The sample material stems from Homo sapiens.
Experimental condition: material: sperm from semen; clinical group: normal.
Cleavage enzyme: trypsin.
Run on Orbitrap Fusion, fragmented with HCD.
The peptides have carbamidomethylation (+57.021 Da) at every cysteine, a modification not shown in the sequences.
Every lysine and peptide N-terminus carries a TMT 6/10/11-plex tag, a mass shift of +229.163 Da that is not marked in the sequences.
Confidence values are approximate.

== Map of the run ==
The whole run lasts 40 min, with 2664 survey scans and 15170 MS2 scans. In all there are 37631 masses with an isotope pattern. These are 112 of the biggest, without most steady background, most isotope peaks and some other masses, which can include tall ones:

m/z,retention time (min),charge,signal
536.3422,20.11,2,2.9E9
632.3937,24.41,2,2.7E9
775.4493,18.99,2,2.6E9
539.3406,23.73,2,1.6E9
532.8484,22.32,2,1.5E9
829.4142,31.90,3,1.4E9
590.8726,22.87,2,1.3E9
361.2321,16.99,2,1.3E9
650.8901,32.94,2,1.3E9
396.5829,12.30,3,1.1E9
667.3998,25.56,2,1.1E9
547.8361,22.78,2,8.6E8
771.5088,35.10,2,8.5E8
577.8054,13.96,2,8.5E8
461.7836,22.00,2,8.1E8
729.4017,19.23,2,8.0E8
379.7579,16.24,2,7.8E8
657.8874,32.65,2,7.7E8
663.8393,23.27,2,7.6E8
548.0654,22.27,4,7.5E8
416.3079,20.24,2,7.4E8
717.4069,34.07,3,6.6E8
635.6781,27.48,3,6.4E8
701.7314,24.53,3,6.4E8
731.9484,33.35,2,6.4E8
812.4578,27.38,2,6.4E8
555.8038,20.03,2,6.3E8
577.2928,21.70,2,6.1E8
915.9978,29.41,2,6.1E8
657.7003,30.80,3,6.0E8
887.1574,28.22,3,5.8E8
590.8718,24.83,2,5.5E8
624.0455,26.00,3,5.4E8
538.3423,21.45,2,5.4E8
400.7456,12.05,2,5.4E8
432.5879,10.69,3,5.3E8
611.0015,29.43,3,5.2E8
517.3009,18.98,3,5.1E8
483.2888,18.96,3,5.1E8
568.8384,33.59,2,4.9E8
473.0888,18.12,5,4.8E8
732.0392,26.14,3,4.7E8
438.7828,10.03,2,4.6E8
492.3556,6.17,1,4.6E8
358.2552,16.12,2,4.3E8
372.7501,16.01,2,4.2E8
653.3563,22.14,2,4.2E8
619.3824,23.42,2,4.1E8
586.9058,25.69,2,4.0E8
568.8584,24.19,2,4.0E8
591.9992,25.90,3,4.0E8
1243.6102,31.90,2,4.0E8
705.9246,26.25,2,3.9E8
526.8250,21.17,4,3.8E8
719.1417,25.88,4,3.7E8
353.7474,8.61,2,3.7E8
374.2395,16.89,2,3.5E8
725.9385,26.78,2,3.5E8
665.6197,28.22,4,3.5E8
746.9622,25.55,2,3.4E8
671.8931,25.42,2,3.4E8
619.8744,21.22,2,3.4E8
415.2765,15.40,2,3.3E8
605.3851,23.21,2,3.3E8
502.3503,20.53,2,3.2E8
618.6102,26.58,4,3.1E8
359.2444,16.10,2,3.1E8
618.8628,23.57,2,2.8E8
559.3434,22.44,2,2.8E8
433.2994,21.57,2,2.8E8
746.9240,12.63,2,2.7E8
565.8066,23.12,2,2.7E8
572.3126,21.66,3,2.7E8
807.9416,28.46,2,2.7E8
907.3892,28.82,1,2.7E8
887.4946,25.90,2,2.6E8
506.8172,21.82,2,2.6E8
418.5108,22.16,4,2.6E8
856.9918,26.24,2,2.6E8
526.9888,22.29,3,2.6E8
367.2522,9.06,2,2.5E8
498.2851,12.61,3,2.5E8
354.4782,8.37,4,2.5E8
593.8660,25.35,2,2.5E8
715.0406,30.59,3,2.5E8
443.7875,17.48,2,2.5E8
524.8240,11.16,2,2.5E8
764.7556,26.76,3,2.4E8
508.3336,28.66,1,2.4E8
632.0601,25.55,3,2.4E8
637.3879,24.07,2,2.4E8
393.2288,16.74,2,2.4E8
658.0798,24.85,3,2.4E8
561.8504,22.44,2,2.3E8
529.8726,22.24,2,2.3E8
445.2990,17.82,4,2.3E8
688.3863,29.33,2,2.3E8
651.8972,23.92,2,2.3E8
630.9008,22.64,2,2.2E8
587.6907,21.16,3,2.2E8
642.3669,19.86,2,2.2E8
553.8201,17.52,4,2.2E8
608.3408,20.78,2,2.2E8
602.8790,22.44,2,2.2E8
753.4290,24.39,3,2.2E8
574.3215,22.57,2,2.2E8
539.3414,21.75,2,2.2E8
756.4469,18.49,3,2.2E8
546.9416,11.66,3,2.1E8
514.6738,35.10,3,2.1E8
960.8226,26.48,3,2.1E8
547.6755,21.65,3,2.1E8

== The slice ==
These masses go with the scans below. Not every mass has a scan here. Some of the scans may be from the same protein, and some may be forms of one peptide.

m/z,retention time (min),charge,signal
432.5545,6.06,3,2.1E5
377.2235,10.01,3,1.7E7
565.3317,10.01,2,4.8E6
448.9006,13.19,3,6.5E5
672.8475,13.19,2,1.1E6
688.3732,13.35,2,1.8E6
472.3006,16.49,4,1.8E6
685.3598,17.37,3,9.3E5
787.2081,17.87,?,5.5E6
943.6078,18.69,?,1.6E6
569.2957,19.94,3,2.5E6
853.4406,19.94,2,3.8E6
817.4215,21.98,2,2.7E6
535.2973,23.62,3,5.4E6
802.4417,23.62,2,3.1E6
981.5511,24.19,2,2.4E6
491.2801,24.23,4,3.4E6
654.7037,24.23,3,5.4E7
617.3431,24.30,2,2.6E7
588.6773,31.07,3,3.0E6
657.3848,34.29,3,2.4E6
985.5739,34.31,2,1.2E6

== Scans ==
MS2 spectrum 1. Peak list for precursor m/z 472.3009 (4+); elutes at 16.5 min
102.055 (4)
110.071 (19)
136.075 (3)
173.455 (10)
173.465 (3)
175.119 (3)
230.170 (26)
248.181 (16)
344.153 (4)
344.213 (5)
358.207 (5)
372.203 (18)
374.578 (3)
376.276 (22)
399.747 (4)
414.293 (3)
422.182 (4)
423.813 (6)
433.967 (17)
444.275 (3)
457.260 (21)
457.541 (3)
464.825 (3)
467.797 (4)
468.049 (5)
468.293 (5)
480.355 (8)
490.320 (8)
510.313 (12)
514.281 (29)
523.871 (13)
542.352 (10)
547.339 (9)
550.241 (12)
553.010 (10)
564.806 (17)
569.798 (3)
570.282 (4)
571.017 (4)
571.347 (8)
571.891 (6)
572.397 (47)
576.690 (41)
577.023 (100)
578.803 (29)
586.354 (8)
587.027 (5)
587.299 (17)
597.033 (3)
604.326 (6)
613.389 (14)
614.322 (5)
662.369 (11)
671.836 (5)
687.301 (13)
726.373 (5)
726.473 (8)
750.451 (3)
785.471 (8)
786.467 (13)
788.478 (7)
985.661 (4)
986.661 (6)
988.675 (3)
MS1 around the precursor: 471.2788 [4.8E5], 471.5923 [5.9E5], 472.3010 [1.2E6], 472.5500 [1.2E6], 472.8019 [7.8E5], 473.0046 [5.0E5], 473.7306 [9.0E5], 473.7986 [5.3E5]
Ion assignments: y1 at 376.276, y3^2 at 423.813, y4^2 at 480.355, y5^2 at 523.871, y6^2 at 572.397, y7^3 at 433.967, b1 at 344.213, b3 at 587.299, b4^2 at 372.203, b4-17 at 726.373, a2 at 444.275, parent-18^4 at 467.797, cleaved tag at 230.170, parent-18^4 13C at 468.049
First choice: NQDRPSLLKK
Assignment confidence: secure, 99%
From: Ceramide synthase 2 (CERS2, Q96G23)
Probable co-eluting peptide: LAQALHQCSR/3 at m/z 471.59, with y1 at 175.119, b2 at 414.293, y3 at 422.182, b3 at 542.352, y4 at 550.241, b4 at 613.389, y5 at 687.301, b5 at 726.473

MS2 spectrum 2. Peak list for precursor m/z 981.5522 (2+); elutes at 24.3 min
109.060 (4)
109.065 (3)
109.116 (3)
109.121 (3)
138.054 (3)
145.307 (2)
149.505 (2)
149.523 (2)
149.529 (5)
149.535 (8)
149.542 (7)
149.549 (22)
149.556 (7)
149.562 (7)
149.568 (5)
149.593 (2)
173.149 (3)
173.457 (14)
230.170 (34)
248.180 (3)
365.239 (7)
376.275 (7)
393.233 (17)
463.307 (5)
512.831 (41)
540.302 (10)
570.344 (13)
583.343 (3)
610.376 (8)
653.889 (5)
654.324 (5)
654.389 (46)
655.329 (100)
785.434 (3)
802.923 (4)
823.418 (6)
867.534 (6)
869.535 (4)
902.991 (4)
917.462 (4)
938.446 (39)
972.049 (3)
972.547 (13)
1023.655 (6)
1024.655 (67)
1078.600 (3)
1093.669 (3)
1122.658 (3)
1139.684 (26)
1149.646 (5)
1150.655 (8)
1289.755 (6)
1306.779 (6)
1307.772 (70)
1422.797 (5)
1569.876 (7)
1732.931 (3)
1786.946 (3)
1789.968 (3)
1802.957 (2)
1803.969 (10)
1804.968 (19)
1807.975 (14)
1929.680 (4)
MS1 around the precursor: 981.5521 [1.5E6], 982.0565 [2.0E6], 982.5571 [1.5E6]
Ion assignments: y1 at 376.275, y2 at 463.307, y3 at 610.376, y5 at 1024.655, y5^2 at 512.831, y6 at 1139.684, y6^2 at 570.344, y8 at 1307.772, y8^2 at 654.389, y9 at 1422.797, y10 at 1569.876, y10^2 at 785.434, b1 at 393.233, b2 at 540.302, b3 at 655.329, b5 at 823.418, b6 at 938.446, y6-17 at 1122.658, y8-18 at 1289.755, a1 at 365.239, parent-18^2 at 972.547, cleaved tag at 230.170
First choice: YFDPAN(+0.98)GKFSK
Assignment confidence: secure, 99%
From: Elongation factor 2 (EEF2, P13639)

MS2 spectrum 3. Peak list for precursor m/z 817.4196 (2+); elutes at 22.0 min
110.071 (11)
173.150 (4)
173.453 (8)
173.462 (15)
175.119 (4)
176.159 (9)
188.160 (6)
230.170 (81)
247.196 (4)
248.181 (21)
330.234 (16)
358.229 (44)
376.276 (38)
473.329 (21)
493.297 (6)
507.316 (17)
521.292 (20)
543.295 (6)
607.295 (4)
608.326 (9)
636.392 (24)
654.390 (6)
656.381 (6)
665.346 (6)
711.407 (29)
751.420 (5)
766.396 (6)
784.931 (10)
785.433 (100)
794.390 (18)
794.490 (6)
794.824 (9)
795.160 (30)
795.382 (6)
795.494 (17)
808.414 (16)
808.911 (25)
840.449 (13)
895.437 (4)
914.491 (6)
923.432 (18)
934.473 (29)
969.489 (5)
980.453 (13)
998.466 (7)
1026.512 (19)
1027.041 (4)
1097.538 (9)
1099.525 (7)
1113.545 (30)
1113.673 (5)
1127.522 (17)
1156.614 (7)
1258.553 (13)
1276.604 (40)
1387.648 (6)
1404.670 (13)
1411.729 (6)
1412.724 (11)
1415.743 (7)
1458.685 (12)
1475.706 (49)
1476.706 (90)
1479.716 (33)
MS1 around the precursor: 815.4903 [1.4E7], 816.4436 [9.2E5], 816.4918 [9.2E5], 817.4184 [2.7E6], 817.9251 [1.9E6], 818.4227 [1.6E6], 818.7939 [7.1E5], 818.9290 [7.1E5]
Ion assignments: y1 at 376.276, y2 at 507.316, y3 at 654.390, y4 at 711.407, y5 at 840.449, y6 at 969.489, y7 at 1026.512, y8 at 1113.545, y9 at 1276.604, b1 at 358.229, b2 at 521.292, b3 at 608.326, b4 at 665.346, b5 at 794.390, b6 at 923.432, b7 at 980.453, b8 at 1127.522, b9 at 1258.553, a1 at 330.234, a2 at 493.297, a5 at 766.396, a6 at 895.437, a8 at 1099.525, parent-18^2 at 808.414, parent-17^2 at 808.911, cleaved tag at 230.170
First choice: QYSGEEGFMK
Assignment confidence: secure, 99%
From: Unconventional myosin-Va (MYO5A, Q9Y4I1)
Probable co-eluting peptide: M(+15.99)TELYDYPK/2 at m/z 817.43, with y2 at 473.329, b3 at 607.295, y3 at 636.392, y4 at 751.420, b6 at 998.466, y7 at 1156.614

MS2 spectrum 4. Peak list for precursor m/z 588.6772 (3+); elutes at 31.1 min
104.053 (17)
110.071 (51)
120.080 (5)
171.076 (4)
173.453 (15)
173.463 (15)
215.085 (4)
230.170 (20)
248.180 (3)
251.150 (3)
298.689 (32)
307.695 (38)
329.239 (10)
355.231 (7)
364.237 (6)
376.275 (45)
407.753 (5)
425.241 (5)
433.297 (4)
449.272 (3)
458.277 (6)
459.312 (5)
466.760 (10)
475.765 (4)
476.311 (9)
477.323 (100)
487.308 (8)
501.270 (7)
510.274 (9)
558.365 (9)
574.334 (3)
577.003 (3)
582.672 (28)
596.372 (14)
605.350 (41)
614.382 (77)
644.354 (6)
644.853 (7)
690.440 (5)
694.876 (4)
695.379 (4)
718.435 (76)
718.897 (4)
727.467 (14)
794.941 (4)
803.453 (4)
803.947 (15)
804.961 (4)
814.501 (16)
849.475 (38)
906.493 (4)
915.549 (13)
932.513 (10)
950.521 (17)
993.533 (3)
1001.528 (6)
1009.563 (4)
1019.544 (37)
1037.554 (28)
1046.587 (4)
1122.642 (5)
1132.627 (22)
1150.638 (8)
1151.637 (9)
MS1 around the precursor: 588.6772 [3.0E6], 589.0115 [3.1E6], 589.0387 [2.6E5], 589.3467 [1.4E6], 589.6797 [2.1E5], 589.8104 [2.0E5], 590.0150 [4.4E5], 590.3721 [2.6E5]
Ion assignments: y1 at 376.275, y2 at 477.323, y3 at 614.382, y3^2 at 307.695, y4 at 727.467, y4^2 at 364.237, y5 at 814.501, y5^2 at 407.753, y6 at 915.549, y6^2 at 458.277, y7 at 1046.587, b1 at 329.239, b2 at 476.311, b3 at 605.350, b4 at 718.435, b5 at 849.475, b6 at 950.521, b7 at 1037.554, b8 at 1150.638, b9^2 at 644.354, b10^2 at 694.876, y2-18 at 459.312, y3-18 at 596.372, y3-18^2 at 298.689, y4-18^2 at 355.231, y6-18^2 at 449.272, b6-18 at 932.513, b7-18 at 1019.544, b8-18 at 1132.627, a4 at 690.440, a7 at 1009.563, a8 at 1122.642, parent-18^3 at 582.672, int(LH) at 251.150, imm M at 104.053, imm H at 110.071, imm F at 120.080, cleaved tag at 230.170, b9^2 13C at 644.853, b10^2 13C at 695.379, b8 13C at 1151.637
First choice: VFELMTSLHTK
Assignment confidence: secure, 99%
From: Proteasome activator complex subunit 1 (PSME1, Q06323)

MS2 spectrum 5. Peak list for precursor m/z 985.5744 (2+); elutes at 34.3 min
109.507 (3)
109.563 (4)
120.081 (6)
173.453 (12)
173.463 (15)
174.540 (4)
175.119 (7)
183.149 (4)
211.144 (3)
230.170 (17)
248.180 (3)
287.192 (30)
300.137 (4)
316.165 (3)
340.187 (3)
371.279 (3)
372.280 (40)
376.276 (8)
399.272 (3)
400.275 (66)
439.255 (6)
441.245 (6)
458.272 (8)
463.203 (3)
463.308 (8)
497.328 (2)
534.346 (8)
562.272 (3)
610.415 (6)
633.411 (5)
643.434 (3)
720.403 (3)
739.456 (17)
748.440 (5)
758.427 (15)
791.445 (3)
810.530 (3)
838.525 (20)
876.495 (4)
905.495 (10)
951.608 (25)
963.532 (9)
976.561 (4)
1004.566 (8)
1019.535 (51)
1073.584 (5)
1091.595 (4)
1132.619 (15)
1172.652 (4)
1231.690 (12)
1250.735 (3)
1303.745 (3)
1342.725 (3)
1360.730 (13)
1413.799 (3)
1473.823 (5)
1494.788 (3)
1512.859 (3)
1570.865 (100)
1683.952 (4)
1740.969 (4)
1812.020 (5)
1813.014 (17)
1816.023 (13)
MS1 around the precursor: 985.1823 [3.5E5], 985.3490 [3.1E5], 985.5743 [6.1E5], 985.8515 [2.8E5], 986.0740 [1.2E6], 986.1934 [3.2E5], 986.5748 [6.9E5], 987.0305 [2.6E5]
Ion assignments: y1 at 175.119, y4 at 458.272, y6 at 720.403, y7 at 791.445, y9 at 1019.535, y10 at 1132.619, y11 at 1231.690, y12 at 1360.730, y13 at 1473.823, y14 at 1570.865, y15 at 1683.952, b1 at 287.192, b2 at 400.275, b3 at 497.328, b4 at 610.415, b5 at 739.456, b6 at 838.525, b7 at 951.608, b10 at 1250.735, b11 at 1413.799, b12 at 1512.859, y4-17 at 441.245, y12-18 at 1342.725, a2 at 372.280, a6 at 810.530, parent-18^2 at 976.561, int(IP-28) at 183.149, int(IP) at 211.144, int(PMA) at 300.137, int(PIE) at 340.187, int(PIEV) at 439.255, int(PMAY) at 463.203, int(PMAYV) at 562.272, cleaved tag at 230.170
First choice: GIPIEVIPMAYVPVSR
Assignment confidence: secure, 99%
From: Ribose-5-phosphate isomerase (RPIA, P49247)
Probable co-eluting peptide: EIQSAFVSVLSENDELSQDVASK/3 at m/z 985.19, with y1 at 376.276, y2 at 463.308, y3 at 534.346, y4 at 633.411, y5 at 748.440, b5 at 758.427, y6 at 876.495, b6 at 905.495, y7 at 963.532, b7 at 1004.566, b8 at 1091.595, b10 at 1303.745

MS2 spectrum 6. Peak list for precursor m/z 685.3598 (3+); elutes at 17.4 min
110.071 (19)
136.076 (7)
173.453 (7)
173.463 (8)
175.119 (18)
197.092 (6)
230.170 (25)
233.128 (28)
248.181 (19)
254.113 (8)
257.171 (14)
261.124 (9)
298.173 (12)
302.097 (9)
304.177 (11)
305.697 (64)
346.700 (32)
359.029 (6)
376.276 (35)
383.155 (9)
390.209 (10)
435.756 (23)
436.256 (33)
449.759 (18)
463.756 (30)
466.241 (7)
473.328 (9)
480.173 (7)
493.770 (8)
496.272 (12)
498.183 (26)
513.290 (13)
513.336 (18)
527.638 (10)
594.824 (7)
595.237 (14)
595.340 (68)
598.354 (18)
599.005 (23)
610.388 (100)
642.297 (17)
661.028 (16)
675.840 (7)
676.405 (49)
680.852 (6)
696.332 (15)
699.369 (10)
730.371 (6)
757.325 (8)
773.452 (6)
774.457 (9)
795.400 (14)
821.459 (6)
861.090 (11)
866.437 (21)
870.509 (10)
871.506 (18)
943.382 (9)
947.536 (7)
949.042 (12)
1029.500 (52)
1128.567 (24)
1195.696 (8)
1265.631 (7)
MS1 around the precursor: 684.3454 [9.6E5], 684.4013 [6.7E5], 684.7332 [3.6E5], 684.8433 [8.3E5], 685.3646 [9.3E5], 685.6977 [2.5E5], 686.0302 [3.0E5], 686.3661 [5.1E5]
Ion assignments: y1 at 175.119, y4 at 466.241, y6 at 696.332, y7 at 795.400, y8 at 866.437, y9 at 1029.500, y10 at 1128.567, y11 at 1265.631, y13^2 at 730.371, b2 at 496.272, b3 at 595.340, b3^2 at 298.173, b4^2 at 346.700, b6^2 at 463.756, b7^2 at 513.290, b8^2 at 594.824, imm H at 110.071, imm Y at 136.076, cleaved tag at 230.170
First choice: HEVPPHVYAVTEGAYR
Assignment confidence: secure, 99%
From: Myosin-14 (MYH14, Q7Z406)

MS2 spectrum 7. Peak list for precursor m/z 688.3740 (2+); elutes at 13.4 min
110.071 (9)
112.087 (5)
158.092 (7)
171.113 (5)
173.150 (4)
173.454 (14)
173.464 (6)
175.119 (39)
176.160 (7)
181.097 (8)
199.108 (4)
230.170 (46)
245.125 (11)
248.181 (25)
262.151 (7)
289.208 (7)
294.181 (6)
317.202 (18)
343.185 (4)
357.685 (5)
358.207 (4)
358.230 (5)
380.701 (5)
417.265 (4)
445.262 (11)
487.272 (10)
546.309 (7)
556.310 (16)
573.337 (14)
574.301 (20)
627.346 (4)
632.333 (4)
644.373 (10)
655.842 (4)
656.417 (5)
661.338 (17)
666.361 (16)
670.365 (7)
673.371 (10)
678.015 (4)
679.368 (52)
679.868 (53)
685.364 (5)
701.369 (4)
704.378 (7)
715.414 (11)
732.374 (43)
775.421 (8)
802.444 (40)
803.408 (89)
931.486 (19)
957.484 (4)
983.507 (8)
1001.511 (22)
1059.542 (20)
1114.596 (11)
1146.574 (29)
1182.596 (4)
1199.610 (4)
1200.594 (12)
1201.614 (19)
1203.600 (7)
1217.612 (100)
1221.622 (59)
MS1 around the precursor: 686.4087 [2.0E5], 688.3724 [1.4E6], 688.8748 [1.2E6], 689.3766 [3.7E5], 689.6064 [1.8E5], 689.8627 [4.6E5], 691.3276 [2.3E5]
Ion assignments: y1 at 175.119, y2 at 262.151, y5 at 573.337, y6 at 644.373, y7 at 715.414, y7^2 at 358.207, y8 at 802.444, y9 at 931.486, y10 at 1059.542, b1 at 317.202, b2 at 445.262, b3 at 574.301, b4 at 661.338, b5 at 732.374, b6 at 803.408, b8 at 1001.511, b9 at 1114.596, y1-17 at 158.092, y2-17 at 245.125, y5-17 at 556.310, y6-17 at 627.346, b8-18 at 983.507, a1 at 289.208, a2 at 417.265, a3 at 546.309, a5 at 704.378, parent-18^2 at 679.368, int(PT-28) at 171.113, int(PT-18) at 181.097, int(PT) at 199.108, imm R-17 at 112.087, cleaved tag at 230.170, parent-18^2 13C at 679.868
First choice: SQESAAPTLSR
Assignment confidence: secure, 99%
From: Mucin-5AC (MUC5AC, P98088)

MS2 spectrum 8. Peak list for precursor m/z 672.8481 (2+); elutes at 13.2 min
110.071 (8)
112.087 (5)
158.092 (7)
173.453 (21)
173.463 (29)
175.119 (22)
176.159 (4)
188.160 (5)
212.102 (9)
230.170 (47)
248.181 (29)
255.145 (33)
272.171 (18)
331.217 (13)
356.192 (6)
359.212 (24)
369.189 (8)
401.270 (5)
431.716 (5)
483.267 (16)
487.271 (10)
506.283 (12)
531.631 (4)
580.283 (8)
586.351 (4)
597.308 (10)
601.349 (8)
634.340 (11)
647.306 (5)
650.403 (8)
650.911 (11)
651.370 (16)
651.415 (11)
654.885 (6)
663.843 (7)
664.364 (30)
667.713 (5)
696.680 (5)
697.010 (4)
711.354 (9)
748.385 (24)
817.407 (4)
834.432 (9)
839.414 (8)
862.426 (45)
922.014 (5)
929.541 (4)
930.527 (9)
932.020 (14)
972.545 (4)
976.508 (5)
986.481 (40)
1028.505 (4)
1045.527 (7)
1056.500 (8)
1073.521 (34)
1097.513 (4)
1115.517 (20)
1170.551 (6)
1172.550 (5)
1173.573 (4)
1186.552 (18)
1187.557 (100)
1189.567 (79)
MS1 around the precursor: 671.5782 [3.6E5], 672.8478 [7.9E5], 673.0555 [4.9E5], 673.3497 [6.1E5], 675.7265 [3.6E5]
Ion assignments: y1 at 175.119, y2 at 272.171, y4 at 483.267, y5 at 597.308, y6 at 711.354, y7 at 839.414, y8 at 986.481, b1 at 359.212, b2 at 506.283, b3 at 634.340, b4 at 748.385, b5 at 862.426, b7 at 1073.521, y1-17 at 158.092, y2-17 at 255.145, y3-17 at 369.189, y5-17 at 580.283, b7-17 at 1056.500, a1 at 331.217, a5 at 834.432, a7 at 1045.527, parent-18^2 at 663.843, imm R-17 at 112.087, cleaved tag at 230.170
First choice: EFQNNPNPR
Assignment confidence: secure, 99%
From: Integrin alpha-M (ITGAM, P11215)

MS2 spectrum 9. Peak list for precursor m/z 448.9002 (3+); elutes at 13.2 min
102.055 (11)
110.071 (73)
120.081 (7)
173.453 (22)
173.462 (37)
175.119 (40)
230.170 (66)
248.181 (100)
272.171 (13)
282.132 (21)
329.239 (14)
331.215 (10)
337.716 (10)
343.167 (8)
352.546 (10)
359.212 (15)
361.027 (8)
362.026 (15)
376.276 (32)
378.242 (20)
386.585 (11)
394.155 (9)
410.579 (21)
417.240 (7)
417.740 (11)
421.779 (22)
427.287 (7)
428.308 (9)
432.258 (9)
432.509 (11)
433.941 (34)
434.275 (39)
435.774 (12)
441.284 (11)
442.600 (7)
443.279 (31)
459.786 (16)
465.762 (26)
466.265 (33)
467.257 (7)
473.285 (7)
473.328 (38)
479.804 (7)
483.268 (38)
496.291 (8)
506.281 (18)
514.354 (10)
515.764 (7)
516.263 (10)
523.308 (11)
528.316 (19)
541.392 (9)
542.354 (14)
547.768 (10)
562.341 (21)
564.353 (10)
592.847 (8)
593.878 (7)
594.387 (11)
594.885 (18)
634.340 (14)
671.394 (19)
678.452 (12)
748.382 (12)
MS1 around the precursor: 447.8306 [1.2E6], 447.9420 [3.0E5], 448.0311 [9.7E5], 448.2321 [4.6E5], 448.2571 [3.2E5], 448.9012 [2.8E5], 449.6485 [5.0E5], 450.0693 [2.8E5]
Same neutral mass as scan 8, at another charge and at about the same time. Shared peaks include scan 8's b1, b2, b3, b4, y1, y2 and y4.
Ion assignments: y1 at 175.119, y2 at 272.171, y4 at 483.268, b1 at 359.212, b2 at 506.281, b3 at 634.340, b4 at 748.382, a1 at 331.215, imm E at 102.055, imm F at 120.081, cleaved tag at 230.170
First choice: EFQNNPNPR
Assignment confidence: probable, 90%
From: Integrin alpha-M (ITGAM, P11215)

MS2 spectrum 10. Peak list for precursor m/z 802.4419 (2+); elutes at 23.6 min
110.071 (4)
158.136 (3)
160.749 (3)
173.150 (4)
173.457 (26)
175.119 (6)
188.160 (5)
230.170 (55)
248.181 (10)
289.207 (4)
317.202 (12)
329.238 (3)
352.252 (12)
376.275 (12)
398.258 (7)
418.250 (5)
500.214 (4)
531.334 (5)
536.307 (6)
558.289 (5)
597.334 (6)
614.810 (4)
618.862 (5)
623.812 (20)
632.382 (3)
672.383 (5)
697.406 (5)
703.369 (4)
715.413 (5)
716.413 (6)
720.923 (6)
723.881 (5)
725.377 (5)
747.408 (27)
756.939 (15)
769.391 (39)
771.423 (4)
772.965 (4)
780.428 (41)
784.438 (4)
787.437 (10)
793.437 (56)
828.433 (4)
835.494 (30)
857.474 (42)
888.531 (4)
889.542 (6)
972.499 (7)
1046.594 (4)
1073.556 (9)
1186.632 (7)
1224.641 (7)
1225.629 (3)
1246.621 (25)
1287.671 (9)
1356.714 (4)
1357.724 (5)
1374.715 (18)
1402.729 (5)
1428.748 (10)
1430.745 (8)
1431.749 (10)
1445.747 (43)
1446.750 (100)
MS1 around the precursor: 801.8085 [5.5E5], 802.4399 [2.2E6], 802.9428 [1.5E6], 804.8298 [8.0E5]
Ion assignments: y1 at 376.275, y2 at 536.307, y5 at 835.494, y6 at 972.499, y7 at 1073.556, y8 at 1186.632, y9 at 1287.671, b1 at 317.202, b2 at 418.250, b3 at 531.334, b4 at 632.382, b5 at 769.391, a1 at 289.207, parent-18^2 at 793.437, cleaved tag at 230.170
First choice: STLTDSLVCK and a sodium ion in place of a proton (+21.982 Da), position not fixed by the fragments
Assignment confidence: probable, 90%
From: Elongation factor 2 (EEF2, P13639)

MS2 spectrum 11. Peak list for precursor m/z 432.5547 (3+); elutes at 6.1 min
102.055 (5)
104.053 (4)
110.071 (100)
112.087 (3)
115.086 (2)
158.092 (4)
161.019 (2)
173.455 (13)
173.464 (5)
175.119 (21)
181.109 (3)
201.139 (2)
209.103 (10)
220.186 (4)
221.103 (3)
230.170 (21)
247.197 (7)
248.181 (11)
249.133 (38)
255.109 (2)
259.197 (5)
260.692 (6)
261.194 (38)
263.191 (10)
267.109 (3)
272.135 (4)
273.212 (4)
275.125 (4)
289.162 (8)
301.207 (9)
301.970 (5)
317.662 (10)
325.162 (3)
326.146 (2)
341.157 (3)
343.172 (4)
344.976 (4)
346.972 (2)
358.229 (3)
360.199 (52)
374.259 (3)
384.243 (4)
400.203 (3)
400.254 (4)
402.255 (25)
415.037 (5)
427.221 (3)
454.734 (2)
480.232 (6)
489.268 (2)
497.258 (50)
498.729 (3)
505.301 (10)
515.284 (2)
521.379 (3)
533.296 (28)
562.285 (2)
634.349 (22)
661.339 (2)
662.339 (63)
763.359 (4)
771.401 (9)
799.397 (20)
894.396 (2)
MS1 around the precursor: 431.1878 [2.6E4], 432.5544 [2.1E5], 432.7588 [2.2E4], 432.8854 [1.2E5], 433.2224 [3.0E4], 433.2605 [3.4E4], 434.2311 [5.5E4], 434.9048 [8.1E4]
Ion assignments: y1 at 175.119, y2 at 289.162, y3 at 360.199, y4 at 497.258, y4^2 at 249.133, y5^2 at 317.662, y6 at 763.359, y7 at 894.396, b1 at 301.207, b2 at 402.255, b3 at 533.296, b4 at 662.339, b5 at 799.397, b5^2 at 400.203, y1-17 at 158.092, y2-17 at 272.135, y3-17 at 343.172, y4-17 at 480.232, b2-18 at 384.243, b3-18 at 515.284, a1 at 273.212, a2 at 374.259, a3 at 505.301, a5 at 771.401, int(HA-28) at 181.109, int(HA) at 209.103, int(EH) at 267.109, int(HH) at 275.125, imm E at 102.055, imm M at 104.053, imm H at 110.071, imm R-17 at 112.087, cleaved tag at 230.170
First choice: ATMEHHANR
Assignment confidence: secure, 99%
From: [Pyruvate dehydrogenase (acetyl-transferring)] kinase isozyme 1, mitochondrial (PDK1, Q15118)

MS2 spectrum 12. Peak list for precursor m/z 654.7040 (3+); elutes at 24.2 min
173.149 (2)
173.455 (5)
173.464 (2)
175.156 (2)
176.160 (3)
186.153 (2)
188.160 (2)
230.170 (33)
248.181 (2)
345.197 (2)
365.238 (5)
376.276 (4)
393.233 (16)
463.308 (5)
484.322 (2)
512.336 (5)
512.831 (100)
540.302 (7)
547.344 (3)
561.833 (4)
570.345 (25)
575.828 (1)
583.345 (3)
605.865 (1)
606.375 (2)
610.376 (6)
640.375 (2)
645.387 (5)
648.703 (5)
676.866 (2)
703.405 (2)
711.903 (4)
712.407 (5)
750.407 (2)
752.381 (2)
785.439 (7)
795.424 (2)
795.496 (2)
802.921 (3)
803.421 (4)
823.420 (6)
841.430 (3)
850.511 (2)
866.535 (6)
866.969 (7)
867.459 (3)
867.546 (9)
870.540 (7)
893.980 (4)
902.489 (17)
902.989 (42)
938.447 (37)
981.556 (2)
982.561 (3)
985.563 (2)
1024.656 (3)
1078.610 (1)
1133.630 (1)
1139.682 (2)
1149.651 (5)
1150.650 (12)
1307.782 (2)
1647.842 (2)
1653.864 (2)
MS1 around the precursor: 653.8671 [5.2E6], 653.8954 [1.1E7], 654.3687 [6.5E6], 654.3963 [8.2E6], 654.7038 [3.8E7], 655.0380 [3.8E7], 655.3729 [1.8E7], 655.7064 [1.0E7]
Same neutral mass as scan 2, at another charge and at about the same time. The peaks in common include scan 2's y2, y3, y5, y5^2, y6, y6^2, y8 and y10^2.
Ion assignments: y1 at 376.276, y2 at 463.308, y3 at 610.376, y4^2 at 484.322, y5 at 1024.656, y5^2 at 512.831, y6 at 1139.682, y6^2 at 570.345, y7^2 at 605.865, y8 at 1307.782, y9^2 at 711.903, y10^2 at 785.439, b1 at 393.233, b2 at 540.302, b4 at 752.381, b5 at 823.420, b6 at 938.447, b8^2 at 676.866, b9^2 at 750.407, y6-17^2 at 561.833, y8-18^2 at 645.387, a1 at 365.238, a5 at 795.424, parent-18^3 at 648.703, parent^2 at 981.556, cleaved tag at 230.170, y9^2 13C at 712.407
First choice: YFDPAN(+0.98)GKFSK
Assignment confidence: secure, 99%
From: Elongation factor 2 (EEF2, P13639)

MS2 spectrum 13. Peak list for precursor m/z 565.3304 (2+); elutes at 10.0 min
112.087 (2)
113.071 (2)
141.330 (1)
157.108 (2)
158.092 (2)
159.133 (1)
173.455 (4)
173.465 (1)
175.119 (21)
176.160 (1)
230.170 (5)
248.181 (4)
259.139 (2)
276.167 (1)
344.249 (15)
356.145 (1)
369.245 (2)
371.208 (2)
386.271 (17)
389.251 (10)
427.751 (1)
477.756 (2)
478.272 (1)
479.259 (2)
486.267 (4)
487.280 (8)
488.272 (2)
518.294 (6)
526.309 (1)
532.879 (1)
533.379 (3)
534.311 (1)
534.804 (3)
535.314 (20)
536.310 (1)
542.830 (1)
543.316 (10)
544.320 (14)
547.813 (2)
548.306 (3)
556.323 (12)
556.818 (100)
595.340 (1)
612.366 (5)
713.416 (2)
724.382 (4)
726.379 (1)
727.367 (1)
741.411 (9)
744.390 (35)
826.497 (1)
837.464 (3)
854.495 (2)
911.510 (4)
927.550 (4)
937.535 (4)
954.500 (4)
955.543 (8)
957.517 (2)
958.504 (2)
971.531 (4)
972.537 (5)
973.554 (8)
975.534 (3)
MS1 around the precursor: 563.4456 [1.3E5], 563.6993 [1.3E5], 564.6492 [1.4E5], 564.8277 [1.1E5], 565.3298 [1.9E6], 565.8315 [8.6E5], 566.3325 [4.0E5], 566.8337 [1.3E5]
Ion assignments: y1 at 175.119, y2 at 276.167, y3 at 389.251, y4 at 518.294, y6 at 744.390, b1 at 386.271, b3 at 612.366, b4 at 741.411, b4^2 at 371.208, b5 at 854.495, b5^2 at 427.751, b6 at 955.543, b6^2 at 478.272, y1-18 at 157.108, y1-17 at 158.092, y2-17 at 259.139, y6-18 at 726.379, y6-17 at 727.367, b3-17 at 595.340, b4-17 at 724.382, b5-17 at 837.464, b6-18 at 937.535, a4 at 713.416, a5 at 826.497, a6 at 927.550, parent-18^2 at 556.323, parent-17^2 at 556.818, int(PEE) at 356.145, imm R-17 at 112.087, cleaved tag at 230.170
First choice: RPEEITR
Assignment confidence: secure, 99%
From: Mucin-5AC (MUC5AC, P98088)

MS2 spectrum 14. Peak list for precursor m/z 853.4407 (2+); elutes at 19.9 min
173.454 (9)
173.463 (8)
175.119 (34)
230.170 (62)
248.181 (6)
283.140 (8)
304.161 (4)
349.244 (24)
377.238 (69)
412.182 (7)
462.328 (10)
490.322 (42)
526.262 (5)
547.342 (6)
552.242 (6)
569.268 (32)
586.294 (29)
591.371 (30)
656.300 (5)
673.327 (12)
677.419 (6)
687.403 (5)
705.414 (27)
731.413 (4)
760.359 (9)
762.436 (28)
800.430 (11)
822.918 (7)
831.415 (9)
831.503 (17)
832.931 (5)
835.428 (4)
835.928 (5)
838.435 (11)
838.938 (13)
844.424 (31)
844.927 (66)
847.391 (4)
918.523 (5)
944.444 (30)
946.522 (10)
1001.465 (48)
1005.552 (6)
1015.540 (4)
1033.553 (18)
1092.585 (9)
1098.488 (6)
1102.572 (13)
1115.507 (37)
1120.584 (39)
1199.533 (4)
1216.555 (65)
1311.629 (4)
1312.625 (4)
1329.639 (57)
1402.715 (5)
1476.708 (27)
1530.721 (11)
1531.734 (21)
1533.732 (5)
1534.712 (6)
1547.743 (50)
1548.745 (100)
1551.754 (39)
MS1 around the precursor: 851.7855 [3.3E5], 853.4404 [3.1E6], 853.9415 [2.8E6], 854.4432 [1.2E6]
Ion assignments: y1 at 175.119, y2 at 304.161, y5 at 586.294, y6 at 673.327, y7 at 760.359, y8 at 847.391, y9 at 944.444, y10 at 1001.465, y11 at 1115.507, y12 at 1216.555, y13 at 1329.639, b1 at 377.238, b2 at 490.322, b3 at 591.371, b4 at 705.414, b5 at 762.436, b7 at 946.522, b8 at 1033.553, b9 at 1120.584, b12 at 1402.715, y5-17 at 569.268, y6-17 at 656.300, y11-17 at 1098.488, y12-17 at 1199.533, y13-18 at 1311.629, y13-17 at 1312.625, b4-18 at 687.403, b8-18 at 1015.540, b9-18 at 1102.572, a1 at 349.244, a2 at 462.328, a4 at 677.419, a7 at 918.523, a8 at 1005.552, a9 at 1092.585, parent-17^2 at 844.927, int(PGQ) at 283.140, int(PGQE) at 412.182, cleaved tag at 230.170
First choice: FLTNGPSSSPGQER
Assignment confidence: secure, 99%
From: Myosin-14 (MYH14, Q7Z406)

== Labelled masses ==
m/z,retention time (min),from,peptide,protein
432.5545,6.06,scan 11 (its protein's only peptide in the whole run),ATMEHHANR,PDK1 (rests on one peptide)
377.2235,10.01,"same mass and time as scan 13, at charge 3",RPEEITR,MUC5AC
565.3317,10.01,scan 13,RPEEITR,MUC5AC
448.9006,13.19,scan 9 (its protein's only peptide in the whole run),EFQNNPNPR,ITGAM (rests on one peptide)
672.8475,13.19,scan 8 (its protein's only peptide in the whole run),EFQNNPNPR,ITGAM (rests on one peptide)
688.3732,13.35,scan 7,SQESAAPTLSR,MUC5AC
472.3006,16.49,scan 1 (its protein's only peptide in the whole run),NQDRPSLLKK,CERS2 (rests on one peptide)
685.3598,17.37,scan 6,HEVPPHVYAVTEGAYR,MYH14
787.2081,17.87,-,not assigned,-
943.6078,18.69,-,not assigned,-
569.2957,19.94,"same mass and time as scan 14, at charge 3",FLTNGPSSSPGQER,MYH14
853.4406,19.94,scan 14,FLTNGPSSSPGQER,MYH14
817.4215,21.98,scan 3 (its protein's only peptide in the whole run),QYSGEEGFMK,MYO5A (rests on one peptide)
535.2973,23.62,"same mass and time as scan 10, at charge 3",STLTDSLVCK + a sodium ion in place of a proton (+21.982 Da) (site open),EEF2
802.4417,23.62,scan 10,STLTDSLVCK + a sodium ion in place of a proton (+21.982 Da) (site open),EEF2
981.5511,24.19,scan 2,YFDPAN(+0.98)GKFSK,EEF2
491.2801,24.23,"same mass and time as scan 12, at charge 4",YFDPAN(+0.98)GKFSK,EEF2
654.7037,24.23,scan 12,YFDPAN(+0.98)GKFSK,EEF2
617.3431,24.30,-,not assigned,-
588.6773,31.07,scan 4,VFELMTSLHTK,PSME1
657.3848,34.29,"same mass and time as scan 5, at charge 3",GIPIEVIPMAYVPVSR,RPIA
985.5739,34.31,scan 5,GIPIEVIPMAYVPVSR,RPIA

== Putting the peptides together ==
- Scans 2, 10 and 12: 2 peptides of Elongation factor 2 (EEF2, P13639). These scans cover residues 33-42 and 265-275 of its 858 residues.
- Scans 6 and 14: 2 peptides of Myosin-14 (MYH14, Q7Z406). These scans cover residues 168-183 and 329-342 of its 1995 residues.
- Scans 7 and 13: 2 peptides of Mucin-5AC (MUC5AC, P98088). These scans cover residues 125-135 and 1783-1789 of its 5654 residues.